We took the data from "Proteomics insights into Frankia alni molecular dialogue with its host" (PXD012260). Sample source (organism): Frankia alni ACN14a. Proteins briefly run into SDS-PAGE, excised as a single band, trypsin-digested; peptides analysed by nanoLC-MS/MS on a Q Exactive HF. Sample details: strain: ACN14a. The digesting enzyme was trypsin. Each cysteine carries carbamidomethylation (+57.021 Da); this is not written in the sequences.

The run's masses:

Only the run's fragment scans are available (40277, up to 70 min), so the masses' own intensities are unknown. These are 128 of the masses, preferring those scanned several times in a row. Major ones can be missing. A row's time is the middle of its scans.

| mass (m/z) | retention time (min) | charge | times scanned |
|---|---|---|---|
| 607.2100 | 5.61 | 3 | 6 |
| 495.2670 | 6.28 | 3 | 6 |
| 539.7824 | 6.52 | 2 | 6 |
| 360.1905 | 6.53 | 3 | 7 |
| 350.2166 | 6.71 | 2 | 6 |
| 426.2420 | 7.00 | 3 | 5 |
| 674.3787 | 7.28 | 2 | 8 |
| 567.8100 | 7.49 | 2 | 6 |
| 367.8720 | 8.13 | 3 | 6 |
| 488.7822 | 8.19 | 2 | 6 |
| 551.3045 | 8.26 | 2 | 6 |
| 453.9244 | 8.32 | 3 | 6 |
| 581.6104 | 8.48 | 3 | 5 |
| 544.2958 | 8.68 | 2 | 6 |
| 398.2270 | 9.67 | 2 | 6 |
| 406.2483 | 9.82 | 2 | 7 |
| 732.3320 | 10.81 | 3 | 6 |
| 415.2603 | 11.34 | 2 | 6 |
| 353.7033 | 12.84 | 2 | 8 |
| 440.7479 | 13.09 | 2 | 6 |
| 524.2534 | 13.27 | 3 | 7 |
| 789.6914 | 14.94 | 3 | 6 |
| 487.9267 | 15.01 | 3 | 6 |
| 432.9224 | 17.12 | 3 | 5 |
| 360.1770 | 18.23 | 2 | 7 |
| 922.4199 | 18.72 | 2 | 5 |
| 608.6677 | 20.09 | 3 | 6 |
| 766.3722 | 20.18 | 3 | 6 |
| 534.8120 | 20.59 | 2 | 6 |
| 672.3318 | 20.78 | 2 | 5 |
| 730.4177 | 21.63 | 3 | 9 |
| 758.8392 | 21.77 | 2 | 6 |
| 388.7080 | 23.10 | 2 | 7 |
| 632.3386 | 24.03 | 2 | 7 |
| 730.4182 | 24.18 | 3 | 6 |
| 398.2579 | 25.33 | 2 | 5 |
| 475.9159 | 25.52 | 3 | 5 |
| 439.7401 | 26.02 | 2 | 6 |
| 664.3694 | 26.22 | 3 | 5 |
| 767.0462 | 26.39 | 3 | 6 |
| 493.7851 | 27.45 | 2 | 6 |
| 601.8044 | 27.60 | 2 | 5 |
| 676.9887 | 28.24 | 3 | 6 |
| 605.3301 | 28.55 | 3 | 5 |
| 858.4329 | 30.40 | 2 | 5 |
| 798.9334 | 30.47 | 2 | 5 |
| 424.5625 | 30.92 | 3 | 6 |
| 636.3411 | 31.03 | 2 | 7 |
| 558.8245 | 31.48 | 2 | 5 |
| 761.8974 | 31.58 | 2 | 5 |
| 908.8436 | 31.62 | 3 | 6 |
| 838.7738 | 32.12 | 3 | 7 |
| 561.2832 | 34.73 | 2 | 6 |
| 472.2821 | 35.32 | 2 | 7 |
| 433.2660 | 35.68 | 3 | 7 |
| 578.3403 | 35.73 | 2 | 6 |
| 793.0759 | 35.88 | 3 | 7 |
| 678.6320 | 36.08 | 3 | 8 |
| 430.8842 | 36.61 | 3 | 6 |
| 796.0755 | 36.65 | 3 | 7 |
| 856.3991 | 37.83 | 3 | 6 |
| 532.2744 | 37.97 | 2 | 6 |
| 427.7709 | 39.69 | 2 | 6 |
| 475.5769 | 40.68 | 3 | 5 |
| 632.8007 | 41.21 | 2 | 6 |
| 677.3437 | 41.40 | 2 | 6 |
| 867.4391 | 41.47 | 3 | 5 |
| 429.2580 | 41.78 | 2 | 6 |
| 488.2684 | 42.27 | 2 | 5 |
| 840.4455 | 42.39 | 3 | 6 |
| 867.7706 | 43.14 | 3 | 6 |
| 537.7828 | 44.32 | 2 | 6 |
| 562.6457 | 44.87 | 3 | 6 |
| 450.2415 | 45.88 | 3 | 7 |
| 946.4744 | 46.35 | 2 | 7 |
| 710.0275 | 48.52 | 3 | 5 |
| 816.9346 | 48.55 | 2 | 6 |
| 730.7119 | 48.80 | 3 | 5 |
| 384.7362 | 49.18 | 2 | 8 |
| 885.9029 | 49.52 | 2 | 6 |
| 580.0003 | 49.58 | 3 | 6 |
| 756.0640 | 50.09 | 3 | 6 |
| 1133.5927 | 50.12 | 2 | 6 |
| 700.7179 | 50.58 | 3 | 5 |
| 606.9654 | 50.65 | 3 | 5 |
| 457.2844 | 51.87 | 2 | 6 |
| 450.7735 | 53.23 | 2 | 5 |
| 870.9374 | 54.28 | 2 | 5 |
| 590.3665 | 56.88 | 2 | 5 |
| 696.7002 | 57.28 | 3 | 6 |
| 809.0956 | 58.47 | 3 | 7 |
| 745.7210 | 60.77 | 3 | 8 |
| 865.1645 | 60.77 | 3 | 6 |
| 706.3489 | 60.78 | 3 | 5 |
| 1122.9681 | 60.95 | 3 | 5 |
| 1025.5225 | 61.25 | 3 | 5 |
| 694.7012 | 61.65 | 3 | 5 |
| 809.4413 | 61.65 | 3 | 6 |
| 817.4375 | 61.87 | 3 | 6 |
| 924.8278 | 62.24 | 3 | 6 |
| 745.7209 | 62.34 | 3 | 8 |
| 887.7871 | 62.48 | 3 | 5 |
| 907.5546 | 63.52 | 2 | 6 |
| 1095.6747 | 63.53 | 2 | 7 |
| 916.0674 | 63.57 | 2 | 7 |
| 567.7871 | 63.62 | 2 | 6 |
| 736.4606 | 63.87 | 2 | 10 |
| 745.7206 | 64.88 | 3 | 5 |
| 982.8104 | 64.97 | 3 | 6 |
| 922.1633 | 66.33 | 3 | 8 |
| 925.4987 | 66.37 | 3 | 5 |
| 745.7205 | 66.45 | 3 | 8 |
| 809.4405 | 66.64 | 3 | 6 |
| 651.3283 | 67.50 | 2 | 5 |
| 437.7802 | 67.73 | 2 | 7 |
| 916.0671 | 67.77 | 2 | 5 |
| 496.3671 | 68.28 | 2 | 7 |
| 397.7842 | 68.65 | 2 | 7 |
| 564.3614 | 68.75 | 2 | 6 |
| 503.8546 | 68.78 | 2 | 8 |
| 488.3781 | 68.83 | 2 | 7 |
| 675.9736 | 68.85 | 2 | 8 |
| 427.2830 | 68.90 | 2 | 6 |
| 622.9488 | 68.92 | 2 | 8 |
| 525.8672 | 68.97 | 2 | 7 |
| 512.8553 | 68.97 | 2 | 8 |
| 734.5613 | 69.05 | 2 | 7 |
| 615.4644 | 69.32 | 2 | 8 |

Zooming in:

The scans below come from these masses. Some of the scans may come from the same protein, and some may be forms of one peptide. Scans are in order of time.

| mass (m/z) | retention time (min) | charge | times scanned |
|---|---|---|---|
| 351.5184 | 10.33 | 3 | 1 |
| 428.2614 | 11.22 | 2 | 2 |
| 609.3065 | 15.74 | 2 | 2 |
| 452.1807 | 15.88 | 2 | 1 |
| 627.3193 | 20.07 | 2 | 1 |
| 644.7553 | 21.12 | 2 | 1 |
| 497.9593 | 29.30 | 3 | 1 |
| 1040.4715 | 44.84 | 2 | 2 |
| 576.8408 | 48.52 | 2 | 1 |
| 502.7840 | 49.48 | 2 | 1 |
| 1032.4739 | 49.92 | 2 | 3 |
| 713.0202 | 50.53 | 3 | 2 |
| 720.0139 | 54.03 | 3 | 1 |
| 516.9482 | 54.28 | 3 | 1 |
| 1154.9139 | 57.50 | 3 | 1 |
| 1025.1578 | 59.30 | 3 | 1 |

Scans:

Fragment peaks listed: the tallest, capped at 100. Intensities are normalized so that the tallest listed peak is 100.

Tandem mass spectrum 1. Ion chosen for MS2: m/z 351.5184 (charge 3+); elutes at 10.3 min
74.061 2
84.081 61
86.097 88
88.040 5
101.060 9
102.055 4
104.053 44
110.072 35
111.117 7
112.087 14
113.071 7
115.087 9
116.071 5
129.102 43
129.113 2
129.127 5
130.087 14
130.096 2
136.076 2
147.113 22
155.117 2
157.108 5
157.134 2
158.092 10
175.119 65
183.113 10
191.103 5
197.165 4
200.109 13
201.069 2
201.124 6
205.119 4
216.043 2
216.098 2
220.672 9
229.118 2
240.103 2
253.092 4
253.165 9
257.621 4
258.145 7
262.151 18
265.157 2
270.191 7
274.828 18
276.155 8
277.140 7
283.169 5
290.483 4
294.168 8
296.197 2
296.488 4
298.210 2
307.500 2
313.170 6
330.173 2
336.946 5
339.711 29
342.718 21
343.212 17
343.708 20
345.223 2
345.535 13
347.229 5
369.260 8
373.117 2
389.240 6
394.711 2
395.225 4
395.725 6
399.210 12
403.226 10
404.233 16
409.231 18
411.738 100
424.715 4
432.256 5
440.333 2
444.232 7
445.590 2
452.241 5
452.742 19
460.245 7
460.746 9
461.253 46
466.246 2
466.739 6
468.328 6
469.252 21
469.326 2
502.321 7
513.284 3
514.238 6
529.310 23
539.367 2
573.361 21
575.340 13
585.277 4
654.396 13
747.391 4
Putative peptide: MNELRPHR (confidence 99%)
Protein: ATP/GTP-binding protein (FRAAL5890, Q0RDF4)
Peak identities:
m/z 86.097: immonium L/I
m/z 175.119: y1
m/z 461.253: y7 2+
m/z 104.053: immonium M
m/z 110.072: immonium H
m/z 339.711: y5 2+
m/z 452.742: y7-NH3 2+
m/z 409.231: y3
m/z 404.233: y6 2+
m/z 112.087: immonium R-NH3
m/z 158.092: y1-NH3
m/z 294.168: y2-H2O
m/z 283.169: y4 2+
m/z 157.108: y1-H2O
m/z 395.225: y6-H2O 2+
m/z 205.119: y3 2+
m/z 102.055: immonium E
m/z 129.113: immonium R
Likely interfering peptide: LRVVADHSR/3 at m/z 351.54, with y2 262.151, b2 270.191, b3 369.260, y3 399.210, b4 468.328, y4 514.238, b5 539.367, y5 585.277, b6 654.396

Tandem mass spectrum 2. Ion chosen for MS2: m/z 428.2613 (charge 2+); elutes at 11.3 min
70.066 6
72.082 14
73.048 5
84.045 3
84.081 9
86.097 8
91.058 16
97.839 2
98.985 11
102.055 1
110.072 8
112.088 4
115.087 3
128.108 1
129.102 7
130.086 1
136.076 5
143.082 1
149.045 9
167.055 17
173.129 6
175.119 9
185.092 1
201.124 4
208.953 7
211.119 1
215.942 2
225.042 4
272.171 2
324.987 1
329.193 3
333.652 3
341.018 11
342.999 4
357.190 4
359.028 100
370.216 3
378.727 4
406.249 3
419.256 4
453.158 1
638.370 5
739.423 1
Putative peptide: VTGGRIPR (confidence 95%)
Protein: Elongation factor G (fusA, Q0RRS4)
Peak identities:
m/z 72.082: immonium V
m/z 175.119: y1
m/z 86.097: immonium L/I
m/z 70.066: immonium P
m/z 173.129: a2
m/z 638.370: y6-NH3
m/z 112.088: immonium R-NH3
m/z 378.727: y7 2+
m/z 419.256: parent-H2O 2+
m/z 201.124: b2
m/z 370.216: y7-NH3 2+
m/z 272.171: y2
m/z 739.423: y7-NH3

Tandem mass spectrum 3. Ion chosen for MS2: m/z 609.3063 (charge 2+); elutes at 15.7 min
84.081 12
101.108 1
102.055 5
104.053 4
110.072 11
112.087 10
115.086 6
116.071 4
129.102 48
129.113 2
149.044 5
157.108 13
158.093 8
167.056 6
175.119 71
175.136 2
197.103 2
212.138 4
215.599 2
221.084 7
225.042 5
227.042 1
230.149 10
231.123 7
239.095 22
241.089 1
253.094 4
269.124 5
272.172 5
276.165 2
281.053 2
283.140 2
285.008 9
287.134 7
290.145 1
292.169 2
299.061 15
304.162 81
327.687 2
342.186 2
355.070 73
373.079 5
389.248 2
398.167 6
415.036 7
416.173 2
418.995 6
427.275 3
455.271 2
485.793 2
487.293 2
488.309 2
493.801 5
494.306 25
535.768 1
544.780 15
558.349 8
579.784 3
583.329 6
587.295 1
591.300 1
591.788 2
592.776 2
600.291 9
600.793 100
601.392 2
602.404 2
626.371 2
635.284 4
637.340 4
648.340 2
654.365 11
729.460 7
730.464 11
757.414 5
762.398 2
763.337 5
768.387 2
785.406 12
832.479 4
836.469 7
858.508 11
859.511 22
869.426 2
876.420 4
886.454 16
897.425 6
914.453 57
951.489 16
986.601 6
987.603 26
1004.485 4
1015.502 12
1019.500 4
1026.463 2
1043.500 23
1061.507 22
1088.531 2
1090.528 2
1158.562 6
Putative peptide: RGQIQAMEER (confidence 99%)
Protein: Elongation factor G (fusA, Q0RRS4)
Peak identities:
m/z 600.793: parent-NH3 2+
m/z 304.162: y2
m/z 175.119: y1
m/z 914.453: b8
m/z 1043.500: b9
m/z 1061.507: y9
m/z 886.454: a8
m/z 157.108: y1-H2O
m/z 785.406: b7
m/z 1015.502: a9
m/z 654.365: b6
m/z 112.087: immonium R-NH3
m/z 600.291: parent-H2O 2+
m/z 158.093: y1-NH3
m/z 287.134: y2-NH3
m/z 583.329: b5
m/z 897.425: b8-NH3
m/z 102.055: immonium E
m/z 763.337: y6
m/z 757.414: a7
m/z 876.420: y7
m/z 637.340: b6-NH3
m/z 104.053: immonium M
m/z 635.284: y5
m/z 1004.485: y8
m/z 427.275: a4
m/z 455.271: b4
m/z 768.387: b7-NH3
m/z 197.103: b2-NH3
m/z 129.113: a1
m/z 1026.463: b9-NH3
m/z 626.371: a6
m/z 292.169: b5 2+
m/z 327.687: b6 2+
m/z 416.173: y3-NH3
m/z 342.186: b3
Likely interfering peptide: TKKEQLVLTR/2 at m/z 608.37, with b2 230.149, y2 276.165, y3 389.248, y6 729.460, y7 858.508, y8 986.601

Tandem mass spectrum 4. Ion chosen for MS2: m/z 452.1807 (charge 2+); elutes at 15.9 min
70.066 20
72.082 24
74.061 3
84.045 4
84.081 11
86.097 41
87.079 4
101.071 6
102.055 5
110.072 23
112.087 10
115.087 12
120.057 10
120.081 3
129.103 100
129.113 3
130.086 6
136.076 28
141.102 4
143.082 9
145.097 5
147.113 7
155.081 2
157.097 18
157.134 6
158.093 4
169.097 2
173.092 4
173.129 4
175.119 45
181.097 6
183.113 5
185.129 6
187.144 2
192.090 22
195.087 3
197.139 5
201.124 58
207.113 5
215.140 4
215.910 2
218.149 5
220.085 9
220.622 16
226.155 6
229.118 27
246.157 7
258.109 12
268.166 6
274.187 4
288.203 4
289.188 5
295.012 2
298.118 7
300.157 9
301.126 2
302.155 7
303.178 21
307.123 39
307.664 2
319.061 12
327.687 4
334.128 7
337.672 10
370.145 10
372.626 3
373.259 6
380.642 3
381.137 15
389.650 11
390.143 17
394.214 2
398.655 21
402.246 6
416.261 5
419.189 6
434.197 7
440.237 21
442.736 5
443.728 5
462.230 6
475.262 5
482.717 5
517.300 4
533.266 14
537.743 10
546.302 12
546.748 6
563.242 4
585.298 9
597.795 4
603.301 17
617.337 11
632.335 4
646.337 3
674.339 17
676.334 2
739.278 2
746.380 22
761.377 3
Putative peptide: none found

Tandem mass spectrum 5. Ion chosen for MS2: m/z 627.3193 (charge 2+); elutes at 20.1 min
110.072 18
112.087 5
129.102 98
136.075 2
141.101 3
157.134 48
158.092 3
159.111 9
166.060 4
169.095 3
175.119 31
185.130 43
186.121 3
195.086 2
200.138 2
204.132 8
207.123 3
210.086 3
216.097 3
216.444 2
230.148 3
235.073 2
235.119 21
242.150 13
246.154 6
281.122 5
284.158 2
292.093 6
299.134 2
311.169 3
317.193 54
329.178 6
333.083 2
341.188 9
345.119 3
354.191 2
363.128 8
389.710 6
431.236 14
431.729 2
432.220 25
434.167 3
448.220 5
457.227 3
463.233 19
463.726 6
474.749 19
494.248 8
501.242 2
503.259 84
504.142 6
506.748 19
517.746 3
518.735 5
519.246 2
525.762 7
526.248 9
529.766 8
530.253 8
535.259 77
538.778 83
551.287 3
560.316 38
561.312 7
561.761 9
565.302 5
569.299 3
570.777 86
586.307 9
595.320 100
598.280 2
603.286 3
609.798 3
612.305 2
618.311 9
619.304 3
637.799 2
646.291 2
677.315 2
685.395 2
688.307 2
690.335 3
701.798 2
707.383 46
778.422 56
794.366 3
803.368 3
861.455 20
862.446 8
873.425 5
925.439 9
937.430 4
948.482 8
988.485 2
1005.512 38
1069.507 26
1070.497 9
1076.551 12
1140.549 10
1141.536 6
Putative peptide: IAGSM(+15.99)AFKDAAR (confidence 99%)
Protein: Elongation factor G (fusA, Q0RRS4)
Peak identities:
m/z 595.320: parent-CH4SO 2+
m/z 570.777: y11 2+
m/z 503.259: y10-CH4SO 2+
m/z 538.778: y11-CH4SO 2+
m/z 535.259: y10 2+
m/z 778.422: y7
m/z 317.193: y3
m/z 157.134: a2
m/z 707.383: y6
m/z 185.130: b2
m/z 1005.512: y10-CH4SO
m/z 560.316: y5
m/z 175.119: y1
m/z 1069.507: y10
m/z 432.220: y4
m/z 861.455: y8-CH4SO
m/z 506.748: y9 2+
m/z 474.749: y9-CH4SO 2+
m/z 463.233: y8 2+
m/z 431.236: y8-CH4SO 2+
m/z 242.150: b3
m/z 1076.551: y11-CH4SO
m/z 1140.549: y11
m/z 526.248: y10-H2O 2+
m/z 618.311: parent-H2O 2+
m/z 389.710: y7 2+
m/z 329.178: b4
m/z 246.154: y2
m/z 112.087: immonium R-NH3
m/z 216.097: int AGS
m/z 158.092: y1-NH3
m/z 311.169: b4-H2O
m/z 354.191: y6 2+
m/z 235.073: int SM(+15.99)

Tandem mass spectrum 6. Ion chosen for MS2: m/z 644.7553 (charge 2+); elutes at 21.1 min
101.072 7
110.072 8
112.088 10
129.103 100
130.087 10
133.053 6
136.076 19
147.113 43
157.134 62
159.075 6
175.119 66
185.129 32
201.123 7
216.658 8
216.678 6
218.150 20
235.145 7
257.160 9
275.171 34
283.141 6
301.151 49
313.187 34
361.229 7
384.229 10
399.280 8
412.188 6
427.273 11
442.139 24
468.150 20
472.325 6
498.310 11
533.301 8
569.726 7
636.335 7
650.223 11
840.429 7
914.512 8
Putative peptide: unknown

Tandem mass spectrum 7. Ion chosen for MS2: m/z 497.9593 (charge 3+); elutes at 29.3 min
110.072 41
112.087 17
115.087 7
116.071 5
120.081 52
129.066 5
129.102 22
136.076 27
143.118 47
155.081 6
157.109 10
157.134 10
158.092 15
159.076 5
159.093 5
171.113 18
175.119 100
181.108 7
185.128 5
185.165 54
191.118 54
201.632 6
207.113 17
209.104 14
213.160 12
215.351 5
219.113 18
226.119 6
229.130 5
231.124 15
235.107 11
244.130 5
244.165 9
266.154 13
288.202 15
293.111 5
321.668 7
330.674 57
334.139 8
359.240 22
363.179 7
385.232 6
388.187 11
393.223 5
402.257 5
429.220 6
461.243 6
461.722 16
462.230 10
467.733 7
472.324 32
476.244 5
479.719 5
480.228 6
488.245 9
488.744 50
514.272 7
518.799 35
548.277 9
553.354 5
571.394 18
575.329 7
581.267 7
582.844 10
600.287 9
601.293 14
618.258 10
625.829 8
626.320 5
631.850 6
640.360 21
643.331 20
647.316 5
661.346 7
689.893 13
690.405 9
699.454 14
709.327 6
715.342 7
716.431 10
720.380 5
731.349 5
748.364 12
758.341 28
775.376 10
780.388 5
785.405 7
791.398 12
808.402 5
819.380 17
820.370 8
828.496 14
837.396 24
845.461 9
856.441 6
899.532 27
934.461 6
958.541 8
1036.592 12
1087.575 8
Putative peptide: LVDKHAEQVLAIR (confidence 99%)
Protein: ATP/GTP-binding protein (FRAAL5890, Q0RDF4)
Peak identities:
m/z 175.119: y1
m/z 185.165: a2
m/z 110.072: immonium H
m/z 518.799: y9 2+
m/z 472.324: y4
m/z 899.532: y8
m/z 359.240: y3
m/z 640.360: y11 2+
m/z 571.394: y5
m/z 112.087: immonium R-NH3
m/z 288.202: y2
m/z 158.092: y1-NH3
m/z 828.496: y7
m/z 699.454: y6
m/z 689.893: y12 2+
m/z 1036.592: y9
m/z 213.160: b2
m/z 157.109: y1-H2O
m/z 582.844: y10 2+
m/z 575.329: b5-H2O
m/z 461.243: b8 2+
m/z 631.850: y11-NH3 2+

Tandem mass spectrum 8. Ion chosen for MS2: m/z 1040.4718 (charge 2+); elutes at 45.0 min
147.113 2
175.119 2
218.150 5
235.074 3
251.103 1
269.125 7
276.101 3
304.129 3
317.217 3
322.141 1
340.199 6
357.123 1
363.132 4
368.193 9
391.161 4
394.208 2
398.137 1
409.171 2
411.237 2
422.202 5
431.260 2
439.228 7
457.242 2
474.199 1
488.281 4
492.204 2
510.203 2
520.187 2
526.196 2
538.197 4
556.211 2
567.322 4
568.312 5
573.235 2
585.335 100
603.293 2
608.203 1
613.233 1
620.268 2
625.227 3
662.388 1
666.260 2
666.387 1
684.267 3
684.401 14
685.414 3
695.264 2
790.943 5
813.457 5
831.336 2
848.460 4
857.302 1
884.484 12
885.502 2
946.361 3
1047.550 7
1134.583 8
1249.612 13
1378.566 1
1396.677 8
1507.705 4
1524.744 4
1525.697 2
Putative peptide: ASYSM(+15.99)QFDSYAEVPGNVAK (confidence 99%)
Protein: Elongation factor G (fusA, Q0RRS4)
Peak identities:
m/z 585.335: y6
m/z 684.401: y7
m/z 1249.612: y12
m/z 884.484: y9
m/z 368.193: int VPGN
m/z 1396.677: y13
m/z 1134.583: y11
m/z 269.125: int PGN
m/z 1047.550: y10
m/z 439.228: int PGNVA
m/z 813.457: y8
m/z 218.150: y2
m/z 568.312: y6-NH3
m/z 363.132: int SM(+15.99)Q
m/z 538.197: b5-H2O
m/z 391.161: b4-H2O
m/z 488.281: y5
m/z 1524.744: y14
m/z 1507.705: y14-NH3
m/z 276.101: int M(+15.99)Q
m/z 235.074: int SM(+15.99)
m/z 304.129: b3-H2O
m/z 946.361: b8
m/z 317.217: y3
m/z 684.267: b6
m/z 666.260: b6-H2O
m/z 620.268: b6-CH4SO
m/z 831.336: b7
m/z 431.260: y4
m/z 526.196: int YSM(+15.99)Q
m/z 409.171: b4
m/z 147.113: y1
m/z 556.211: b5
m/z 510.203: int SM(+15.99)QF
m/z 398.137: int YSM(+15.99)
m/z 322.141: b3
m/z 251.103: int SY

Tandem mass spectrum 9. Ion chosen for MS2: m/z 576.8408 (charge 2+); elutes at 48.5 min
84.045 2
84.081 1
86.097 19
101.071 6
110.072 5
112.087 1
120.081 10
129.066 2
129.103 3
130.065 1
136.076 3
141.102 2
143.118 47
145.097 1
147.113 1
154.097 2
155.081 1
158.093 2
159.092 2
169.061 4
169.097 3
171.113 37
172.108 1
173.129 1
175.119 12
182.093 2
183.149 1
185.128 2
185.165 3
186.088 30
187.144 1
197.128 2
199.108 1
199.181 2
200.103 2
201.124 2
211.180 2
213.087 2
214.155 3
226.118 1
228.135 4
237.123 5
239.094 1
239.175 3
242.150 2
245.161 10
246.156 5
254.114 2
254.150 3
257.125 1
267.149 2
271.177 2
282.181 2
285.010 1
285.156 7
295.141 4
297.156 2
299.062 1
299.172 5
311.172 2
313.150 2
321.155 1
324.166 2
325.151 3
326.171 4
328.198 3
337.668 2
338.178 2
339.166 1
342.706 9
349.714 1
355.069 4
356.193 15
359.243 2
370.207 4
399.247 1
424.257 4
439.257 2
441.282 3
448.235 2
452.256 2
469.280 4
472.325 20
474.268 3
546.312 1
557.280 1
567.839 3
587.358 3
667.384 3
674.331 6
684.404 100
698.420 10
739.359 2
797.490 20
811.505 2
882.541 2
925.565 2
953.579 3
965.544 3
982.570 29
Putative peptide: AVGQIPDLIAR (confidence 99%)
Protein: ATP/GTP-binding protein (FRAAL5890, Q0RDF4)
Peak identities:
m/z 684.404: y6
m/z 143.118: a2
m/z 171.113: b2
m/z 186.088: int GQ
m/z 982.570: y9
m/z 472.325: y4
m/z 797.490: y7
m/z 86.097: immonium L/I
m/z 356.193: b4
m/z 175.119: y1
m/z 342.706: y6 2+
m/z 285.156: int VGQ
m/z 101.071: immonium Q
m/z 299.172: int GQI
m/z 246.156: y2
m/z 228.135: b3
m/z 326.171: int IPD
m/z 469.280: b5
m/z 965.544: y9-NH3
m/z 441.282: a5
m/z 214.155: int QI-CO
m/z 328.198: a4
m/z 587.358: y5
m/z 567.839: parent-H2O 2+
m/z 667.384: y6-NH3
m/z 439.257: int IPDL
m/z 84.045: immonium Q-NH3
m/z 158.093: y1-NH3
m/z 452.256: b5-NH3
m/z 359.243: y3
m/z 213.087: int PD
m/z 185.128: int IA
m/z 242.150: int QI
m/z 399.247: y7 2+
m/z 339.166: b4-NH3
m/z 112.087: immonium R-NH3

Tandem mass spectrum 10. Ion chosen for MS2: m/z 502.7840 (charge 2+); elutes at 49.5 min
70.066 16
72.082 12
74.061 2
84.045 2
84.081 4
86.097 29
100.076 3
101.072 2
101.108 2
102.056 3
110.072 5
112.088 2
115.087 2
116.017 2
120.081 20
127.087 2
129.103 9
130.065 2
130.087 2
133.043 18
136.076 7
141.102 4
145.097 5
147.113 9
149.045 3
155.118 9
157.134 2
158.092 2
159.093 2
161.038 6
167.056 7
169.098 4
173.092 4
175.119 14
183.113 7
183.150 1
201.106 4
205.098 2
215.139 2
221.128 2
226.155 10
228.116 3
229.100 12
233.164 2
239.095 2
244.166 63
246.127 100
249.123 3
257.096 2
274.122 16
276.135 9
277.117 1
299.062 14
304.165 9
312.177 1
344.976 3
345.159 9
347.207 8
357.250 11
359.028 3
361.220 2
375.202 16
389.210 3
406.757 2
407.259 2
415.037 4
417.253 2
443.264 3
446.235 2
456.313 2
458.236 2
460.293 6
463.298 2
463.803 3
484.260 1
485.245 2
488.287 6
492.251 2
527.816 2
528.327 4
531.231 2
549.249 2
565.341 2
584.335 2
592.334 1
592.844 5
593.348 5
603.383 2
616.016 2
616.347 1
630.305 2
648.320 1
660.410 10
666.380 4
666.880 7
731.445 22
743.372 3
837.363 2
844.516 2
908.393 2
Putative peptide: CLAGFVLPK (confidence 99%)
Protein: ATP/GTP-binding protein (FRAAL5890, Q0RDF4)
Peak identities:
m/z 246.127: a2
m/z 244.166: y2
m/z 86.097: immonium L/I
m/z 731.445: y7
m/z 120.081: immonium F
m/z 133.043: a1
m/z 70.066: immonium P
m/z 274.122: b2
m/z 375.202: int AGFV
m/z 72.082: immonium V
m/z 357.250: y3
m/z 226.155: y2-H2O
m/z 660.410: y6
m/z 304.165: int GFV
m/z 129.103: y1-H2O
m/z 147.113: y1
m/z 345.159: b3
m/z 276.135: int AGF
m/z 84.081: immonium K-NH3
m/z 630.305: b6-H2O
m/z 417.253: int GFVL
m/z 130.087: y1-NH3
m/z 205.098: int GF
m/z 549.249: b5
m/z 101.108: immonium K
m/z 603.383: y5
m/z 648.320: b6

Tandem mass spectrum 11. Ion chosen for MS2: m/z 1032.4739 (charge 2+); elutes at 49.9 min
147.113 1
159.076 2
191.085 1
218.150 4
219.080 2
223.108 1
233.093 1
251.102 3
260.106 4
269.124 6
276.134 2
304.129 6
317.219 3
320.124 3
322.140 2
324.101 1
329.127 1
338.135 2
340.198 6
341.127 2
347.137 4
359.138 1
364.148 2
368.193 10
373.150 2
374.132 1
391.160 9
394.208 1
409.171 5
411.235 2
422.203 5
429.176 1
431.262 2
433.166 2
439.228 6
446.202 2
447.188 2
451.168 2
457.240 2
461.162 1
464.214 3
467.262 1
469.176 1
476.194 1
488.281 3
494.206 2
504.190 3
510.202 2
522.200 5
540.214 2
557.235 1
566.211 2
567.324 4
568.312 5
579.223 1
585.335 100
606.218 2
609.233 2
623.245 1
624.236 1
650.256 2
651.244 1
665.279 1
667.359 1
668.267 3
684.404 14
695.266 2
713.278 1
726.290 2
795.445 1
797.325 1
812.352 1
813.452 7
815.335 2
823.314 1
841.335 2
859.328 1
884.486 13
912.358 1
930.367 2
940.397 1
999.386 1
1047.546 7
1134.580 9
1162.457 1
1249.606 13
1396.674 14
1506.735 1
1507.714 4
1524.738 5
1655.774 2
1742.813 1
Against scan 8, this peptide measures about 16.00 Da lighter. The peaks in common include scan 8's y7, y8, y9, y10, y11, y12, y13 and y14. Shifted by that mass: scan 8's b5 to 540.214, b6 to 668.267, b7 to 815.335, b8 to 930.367.
Putative peptide: ASYSMQFDSYAEVPGNVAK (confidence 99%)
Protein: Elongation factor G (fusA, Q0RRS4)
Peak identities:
m/z 585.335: y6
m/z 684.404: y7
m/z 1396.674: y13
m/z 884.486: y9
m/z 1249.606: y12
m/z 368.193: int VPGN
m/z 391.160: b4-H2O
m/z 1134.580: y11
m/z 813.452: y8
m/z 1047.546: y10
m/z 439.228: int PGNVA
m/z 269.124: int PGN
m/z 304.129: b3-H2O
m/z 409.171: b4
m/z 568.312: y6-NH3
m/z 522.200: b5-H2O
m/z 1524.738: y14
m/z 218.150: y2
m/z 1507.714: y14-NH3
m/z 260.106: int MQ
m/z 347.137: int SMQ
m/z 251.102: int SY
m/z 320.124: int SYS-H2O
m/z 317.219: y3
m/z 668.267: b6
m/z 488.281: y5
m/z 219.080: int SM
m/z 650.256: b6-H2O
m/z 364.148: int YAE
m/z 815.335: b7
m/z 540.214: b5
m/z 322.140: b3
m/z 494.206: int SMQF
m/z 431.262: y4
m/z 1655.774: y15
m/z 338.135: int SYS
m/z 159.076: b2
m/z 930.367: b8
m/z 276.134: int QF
m/z 510.202: int YSMQ
m/z 147.113: y1
m/z 912.358: b8-H2O
m/z 223.108: int SY-CO
m/z 191.085: int SM-CO
m/z 797.325: b7-H2O
m/z 233.093: int SY-H2O
m/z 999.386: b9-H2O
m/z 1162.457: b10-H2O
m/z 651.244: b6-NH3
m/z 1742.813: y16
m/z 1506.735: y14-H2O
m/z 469.176: int SYSM
m/z 329.127: int SMQ-H2O

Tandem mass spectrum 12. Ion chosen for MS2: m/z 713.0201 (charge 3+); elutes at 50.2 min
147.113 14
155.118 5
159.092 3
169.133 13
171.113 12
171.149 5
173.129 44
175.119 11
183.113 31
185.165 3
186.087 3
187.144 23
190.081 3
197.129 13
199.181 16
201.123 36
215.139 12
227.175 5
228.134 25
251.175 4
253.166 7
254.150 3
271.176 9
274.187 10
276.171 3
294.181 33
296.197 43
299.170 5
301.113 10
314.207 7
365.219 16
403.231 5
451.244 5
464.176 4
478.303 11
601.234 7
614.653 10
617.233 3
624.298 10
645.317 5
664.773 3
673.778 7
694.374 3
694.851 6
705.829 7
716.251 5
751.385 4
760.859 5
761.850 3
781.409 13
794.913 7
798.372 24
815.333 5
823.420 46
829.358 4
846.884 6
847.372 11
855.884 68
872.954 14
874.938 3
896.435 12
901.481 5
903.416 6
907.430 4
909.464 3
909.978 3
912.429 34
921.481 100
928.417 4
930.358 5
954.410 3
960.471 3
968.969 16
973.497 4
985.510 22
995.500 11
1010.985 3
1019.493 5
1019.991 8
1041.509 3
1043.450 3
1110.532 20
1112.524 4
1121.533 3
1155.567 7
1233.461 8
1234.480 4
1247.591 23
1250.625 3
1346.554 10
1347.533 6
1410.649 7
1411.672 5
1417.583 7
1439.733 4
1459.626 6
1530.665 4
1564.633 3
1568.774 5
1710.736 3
Putative peptide: VTLLDGQYHDVDSSELAFK (confidence 99%)
Protein: Elongation factor G (fusA, Q0RRS4)
Peak identities:
m/z 855.884: y15 2+
m/z 173.129: a2
m/z 296.197: b3-H2O
m/z 201.123: b2
m/z 912.429: y16 2+
m/z 294.181: y2
m/z 183.113: y3 2+
m/z 798.372: y14 2+
m/z 187.144: int TL-CO
m/z 1247.591: y11
m/z 1110.532: y10
m/z 199.181: int LL-CO
m/z 365.219: y3
m/z 968.969: y17 2+
m/z 147.113: y1
m/z 781.409: y7
m/z 197.129: int TL-H2O
m/z 896.435: y8
m/z 215.139: int TL
m/z 847.372: y15-NH3 2+
m/z 995.500: y9
m/z 478.303: y4
m/z 301.113: int DGQ
m/z 624.298: y11 2+
m/z 1019.991: y18 2+ iso1
m/z 705.829: y12 2+
m/z 1410.649: y12
m/z 314.207: b3
m/z 846.884: y15-H2O 2+
m/z 903.416: y16-H2O 2+
m/z 1019.493: y18 2+
m/z 227.175: int LL
m/z 760.859: y13-H2O 2+
m/z 464.176: int DGQY
m/z 276.171: y2-H2O
m/z 694.374: y6
m/z 1010.985: y18-NH3 2+
m/z 186.087: int GQ

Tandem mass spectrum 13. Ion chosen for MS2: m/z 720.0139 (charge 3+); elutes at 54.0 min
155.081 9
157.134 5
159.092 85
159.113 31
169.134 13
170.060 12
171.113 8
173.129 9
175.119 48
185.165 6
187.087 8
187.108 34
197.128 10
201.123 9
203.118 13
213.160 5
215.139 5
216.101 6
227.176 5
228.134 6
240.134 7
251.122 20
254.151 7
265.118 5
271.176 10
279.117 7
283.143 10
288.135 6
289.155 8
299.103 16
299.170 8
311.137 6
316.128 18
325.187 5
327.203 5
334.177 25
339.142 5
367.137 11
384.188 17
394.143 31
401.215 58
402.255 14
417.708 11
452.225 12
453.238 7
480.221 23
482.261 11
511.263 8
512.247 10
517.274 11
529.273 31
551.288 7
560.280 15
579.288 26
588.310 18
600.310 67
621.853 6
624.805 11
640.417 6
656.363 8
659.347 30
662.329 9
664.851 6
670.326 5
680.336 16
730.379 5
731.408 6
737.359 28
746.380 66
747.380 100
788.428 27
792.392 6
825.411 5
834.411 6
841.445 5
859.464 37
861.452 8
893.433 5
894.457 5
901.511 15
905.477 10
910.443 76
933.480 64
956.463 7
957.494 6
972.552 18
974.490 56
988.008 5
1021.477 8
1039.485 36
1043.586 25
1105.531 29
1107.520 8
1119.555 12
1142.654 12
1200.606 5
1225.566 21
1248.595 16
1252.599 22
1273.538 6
Putative peptide: GGDHIVTGPVWEYFAQPER (confidence 99%)
Protein: ATP/GTP-binding protein (FRAAL5890, Q0RDF4)
Peak identities:
m/z 747.380: y6
m/z 159.092: immonium W
m/z 910.443: y7
m/z 600.310: y5
m/z 933.480: b10
m/z 401.215: y3
m/z 175.119: y1
m/z 1039.485: y8
m/z 529.273: y4
m/z 737.359: b8
m/z 579.288: b6
m/z 480.221: b5
m/z 1225.566: y9
m/z 316.128: int WE
m/z 384.188: y3-NH3
m/z 1248.595: b12
m/z 680.336: b7
m/z 560.280: b11 2+
m/z 169.134: int PV-CO
m/z 452.225: a5
m/z 1119.555: b11
m/z 367.137: b4
m/z 624.805: b12 2+
m/z 417.708: b9 2+
m/z 283.143: int YF-CO
m/z 197.128: int PV
m/z 512.247: y4-NH3
m/z 201.123: int VT
m/z 155.081: int GP
m/z 662.329: b7-H2O
m/z 173.129: int VT-CO
m/z 511.263: y4-H2O
m/z 1021.477: y8-H2O
m/z 254.151: int GPV
m/z 311.137: int YF
m/z 185.165: int IV-CO
m/z 834.411: b9
m/z 288.135: int WE-CO
m/z 339.142: a4
m/z 213.160: int IV
Likely interfering peptide: AGGIVAALGSGLVAER/2 at m/z 720.91, with b4 299.170, y7 731.408, y8 788.428, y9 901.511, y10 972.552, y11 1043.586, y12 1142.654

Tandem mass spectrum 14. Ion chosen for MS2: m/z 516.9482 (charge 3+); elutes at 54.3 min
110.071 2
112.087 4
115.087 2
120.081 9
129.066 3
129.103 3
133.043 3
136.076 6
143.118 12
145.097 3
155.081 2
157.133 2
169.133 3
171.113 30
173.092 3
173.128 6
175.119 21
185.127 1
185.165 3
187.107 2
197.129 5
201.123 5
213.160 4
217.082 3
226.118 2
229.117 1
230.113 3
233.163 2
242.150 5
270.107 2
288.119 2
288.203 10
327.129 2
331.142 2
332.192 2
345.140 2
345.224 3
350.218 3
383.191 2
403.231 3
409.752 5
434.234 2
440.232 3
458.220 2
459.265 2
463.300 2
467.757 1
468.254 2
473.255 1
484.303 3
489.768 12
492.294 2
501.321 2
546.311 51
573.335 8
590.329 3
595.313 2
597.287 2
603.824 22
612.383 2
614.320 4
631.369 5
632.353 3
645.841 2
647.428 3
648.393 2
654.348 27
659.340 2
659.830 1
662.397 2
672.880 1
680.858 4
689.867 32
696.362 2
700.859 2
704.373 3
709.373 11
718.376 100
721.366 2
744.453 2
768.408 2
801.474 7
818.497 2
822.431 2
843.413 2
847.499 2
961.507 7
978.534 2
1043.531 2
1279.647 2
Putative peptide: LGATDLCGLFGLRR (confidence 99%)
Protein: ATP/GTP-binding protein (FRAAL5890, Q0RDF4)
Peak identities:
m/z 718.376: y13 2+
m/z 546.311: y9 2+
m/z 689.867: y12 2+
m/z 171.113: b2
m/z 654.348: y11 2+
m/z 603.824: y10 2+
m/z 175.119: y1
m/z 143.118: a2
m/z 489.768: y8 2+
m/z 709.373: y13-H2O 2+
m/z 120.081: immonium F
m/z 801.474: y7-NH3
m/z 961.507: y8-NH3
m/z 242.150: b3
m/z 631.369: y5-NH3
m/z 201.123: int DL-CO
m/z 409.752: y7 2+
m/z 112.087: immonium R-NH3
m/z 680.858: y12-H2O 2+
m/z 484.303: y4-NH3
m/z 217.082: int TD
m/z 133.043: immonium C(cam)
m/z 173.092: int AT
m/z 230.113: int GAT
m/z 145.097: int AT-CO
m/z 129.066: int GA
m/z 818.497: y7
m/z 345.140: int GATD
m/z 595.313: y10-NH3 2+
m/z 288.119: int ATD
m/z 270.107: int ATD-H2O
m/z 458.220: b5
m/z 501.321: y4
m/z 155.081: int AT-H2O
m/z 978.534: y8
m/z 331.142: int LCG
m/z 648.393: y5
m/z 744.453: y6-NH3
m/z 229.117: int DL
Likely interfering peptide: VLHLLAAEMGIDLR/3 at m/z 517.63, with b2 213.160, y2 288.203, b3 350.218, y3 403.231, b4 463.300, y5 573.335, y6 704.373, b8 847.499

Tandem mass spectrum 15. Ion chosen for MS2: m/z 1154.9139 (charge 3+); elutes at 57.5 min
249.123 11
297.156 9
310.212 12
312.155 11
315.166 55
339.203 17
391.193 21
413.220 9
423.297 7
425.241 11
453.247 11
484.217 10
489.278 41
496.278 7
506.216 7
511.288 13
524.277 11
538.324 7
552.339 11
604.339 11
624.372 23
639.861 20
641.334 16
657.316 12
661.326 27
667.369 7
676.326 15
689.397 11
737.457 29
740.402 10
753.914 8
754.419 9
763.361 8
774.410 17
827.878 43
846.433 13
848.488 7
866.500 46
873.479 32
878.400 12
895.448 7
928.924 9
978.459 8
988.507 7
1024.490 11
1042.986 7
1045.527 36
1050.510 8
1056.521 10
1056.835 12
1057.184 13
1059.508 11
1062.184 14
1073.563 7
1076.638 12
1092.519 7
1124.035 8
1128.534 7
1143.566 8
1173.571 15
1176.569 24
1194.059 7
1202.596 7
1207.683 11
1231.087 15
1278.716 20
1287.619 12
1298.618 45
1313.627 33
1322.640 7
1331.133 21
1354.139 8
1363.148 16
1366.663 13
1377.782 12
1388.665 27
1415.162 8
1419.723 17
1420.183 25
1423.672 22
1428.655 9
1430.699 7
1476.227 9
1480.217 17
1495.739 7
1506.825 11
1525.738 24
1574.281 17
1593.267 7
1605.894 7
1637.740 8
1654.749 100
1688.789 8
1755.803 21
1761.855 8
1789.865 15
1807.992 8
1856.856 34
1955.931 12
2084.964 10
Putative peptide: KADPVLLEPLMAVEVTTPEDHMGDVIGDLNSR via the M+1 peak (confidence 99%)
Protein: Elongation factor G (fusA, Q0RRS4)
Peak identities:
m/z 1654.749: y15
m/z 315.166: b3
m/z 866.500: b8
m/z 1298.618: y24 2+
m/z 827.878: y15 2+
m/z 489.278: y4
m/z 1045.527: y10
m/z 1856.856: y17
m/z 1313.627: y12
m/z 873.479: y8
m/z 737.457: b7
m/z 661.326: y6
m/z 1176.569: y11
m/z 624.372: b6
m/z 1755.803: y16
m/z 1278.716: b12
m/z 639.861: b12 2+
m/z 774.410: y7
m/z 1574.281: y29 2+
m/z 641.334: int PLMAVE
m/z 1363.148: y25 2+
m/z 511.288: b5
m/z 310.212: int PVL
m/z 878.400: y16 2+
m/z 1955.931: y18
m/z 657.316: y12 2+
m/z 1377.782: b13
m/z 1076.638: b10
m/z 1207.683: b11
m/z 1506.825: b14
m/z 312.155: int DPV
m/z 552.339: int PVLLE
m/z 425.241: b8-NH3 2+
m/z 604.339: b11 2+
m/z 689.397: b13 2+
m/z 2084.964: y19
m/z 928.924: y17 2+
m/z 1428.655: y13
m/z 1476.227: y27 2+
m/z 754.419: b14 2+ iso1
m/z 413.220: int PLMA
m/z 297.156: b3-H2O
m/z 978.459: y18 2+
m/z 1354.139: y25-H2O 2+
m/z 1807.992: b17
m/z 753.914: b14 2+
m/z 1637.740: y15-NH3
m/z 1605.894: b15
m/z 1042.986: y19 2+
m/z 423.297: int PVLL
m/z 988.507: y9
m/z 1092.519: y20 2+
m/z 848.488: b8-H2O

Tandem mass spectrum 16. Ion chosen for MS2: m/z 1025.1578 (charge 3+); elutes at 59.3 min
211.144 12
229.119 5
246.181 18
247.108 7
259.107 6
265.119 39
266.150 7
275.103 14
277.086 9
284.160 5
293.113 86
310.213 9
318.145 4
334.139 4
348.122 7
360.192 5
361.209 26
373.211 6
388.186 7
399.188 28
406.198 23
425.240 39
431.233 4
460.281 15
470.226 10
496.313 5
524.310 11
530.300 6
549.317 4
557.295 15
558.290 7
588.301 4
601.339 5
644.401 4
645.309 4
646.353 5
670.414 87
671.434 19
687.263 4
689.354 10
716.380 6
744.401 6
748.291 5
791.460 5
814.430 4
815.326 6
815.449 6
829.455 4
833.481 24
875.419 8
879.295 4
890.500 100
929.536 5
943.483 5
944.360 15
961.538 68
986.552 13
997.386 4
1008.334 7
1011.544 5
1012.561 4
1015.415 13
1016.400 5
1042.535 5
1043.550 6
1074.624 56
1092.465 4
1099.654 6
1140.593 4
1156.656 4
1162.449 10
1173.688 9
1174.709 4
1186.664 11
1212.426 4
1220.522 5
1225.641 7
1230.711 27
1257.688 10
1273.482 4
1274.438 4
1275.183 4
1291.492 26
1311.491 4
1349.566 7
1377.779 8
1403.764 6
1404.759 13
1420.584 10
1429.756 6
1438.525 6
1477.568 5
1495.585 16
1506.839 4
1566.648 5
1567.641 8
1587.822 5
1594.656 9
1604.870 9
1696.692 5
Putative peptide: EYIPSVDAGCQEAM(+15.99)EFGVLAGYPLVDVK (confidence 99%)
Protein: Elongation factor G (fusA, Q0RRS4)
Peak identities:
m/z 890.500: y8
m/z 670.414: y6
m/z 293.113: b2
m/z 961.538: y9
m/z 1074.624: y10
m/z 265.119: a2
m/z 425.240: int PLVD
m/z 399.188: int PSVD
m/z 1230.711: y12
m/z 361.209: y3
m/z 833.481: y7
m/z 406.198: b3
m/z 246.181: y2
m/z 460.281: y4
m/z 275.103: b2-H2O
m/z 211.144: int IP
m/z 524.310: int PLVDV
m/z 689.354: b6
m/z 470.226: int PSVDA
m/z 1173.688: y11
m/z 277.086: int M(+15.99)E
m/z 310.213: int PLV
m/z 1567.641: b14
m/z 1377.779: y13
m/z 875.419: b8
m/z 266.150: int PSV-H2O
m/z 1349.566: b12
m/z 388.186: b3-H2O
m/z 348.122: int EAM(+15.99)
m/z 1696.692: b15
m/z 284.160: int PSV
m/z 1220.522: b11
m/z 1506.839: y14
m/z 318.145: int GYP
m/z 1092.465: b10
m/z 1156.656: y11-NH3
m/z 334.139: int EFG

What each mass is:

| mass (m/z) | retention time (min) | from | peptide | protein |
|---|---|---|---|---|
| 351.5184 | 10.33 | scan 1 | MNELRPHR | ATP/GTP-binding protein (Q0RDF4) |
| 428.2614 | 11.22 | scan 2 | VTGGRIPR | fusA |
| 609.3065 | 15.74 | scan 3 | RGQIQAMEER | fusA |
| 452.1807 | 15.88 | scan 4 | no label | - |
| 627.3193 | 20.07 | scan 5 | IAGSM(+15.99)AFKDAAR | fusA |
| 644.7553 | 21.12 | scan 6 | no label | - |
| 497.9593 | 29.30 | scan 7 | LVDKHAEQVLAIR | ATP/GTP-binding protein (Q0RDF4) |
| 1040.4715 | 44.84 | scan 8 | ASYSM(+15.99)QFDSYAEVPGNVAK | fusA |
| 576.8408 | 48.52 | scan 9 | AVGQIPDLIAR | ATP/GTP-binding protein (Q0RDF4) |
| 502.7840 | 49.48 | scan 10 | CLAGFVLPK | ATP/GTP-binding protein (Q0RDF4) |
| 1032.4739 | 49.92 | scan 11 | ASYSMQFDSYAEVPGNVAK | fusA |
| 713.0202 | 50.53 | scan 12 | VTLLDGQYHDVDSSELAFK | fusA |
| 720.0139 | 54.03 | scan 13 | GGDHIVTGPVWEYFAQPER | ATP/GTP-binding protein (Q0RDF4) |
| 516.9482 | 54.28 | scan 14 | LGATDLCGLFGLRR | ATP/GTP-binding protein (Q0RDF4) |
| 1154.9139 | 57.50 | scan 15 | KADPVLLEPLMAVEVTTPEDHMGDVIGDLNSR via the M+1 peak | fusA |
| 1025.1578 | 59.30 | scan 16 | EYIPSVDAGCQEAM(+15.99)EFGVLAGYPLVDVK | fusA |

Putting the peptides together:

- Scans 1, 7, 9, 10, 13 and 14: 6 peptides of ATP/GTP-binding protein (FRAAL5890, Q0RDF4). These scans cover residues 111-121, 129-137, 188-214, 240-258 and 356-363 of its 402 residues.
- Scans 2, 3, 5, 8, 11, 12, 15 and 16: 7 peptides of Elongation factor G (fusA, Q0RRS4). These scans cover residues 533-641 and 671-689 of its 698 residues.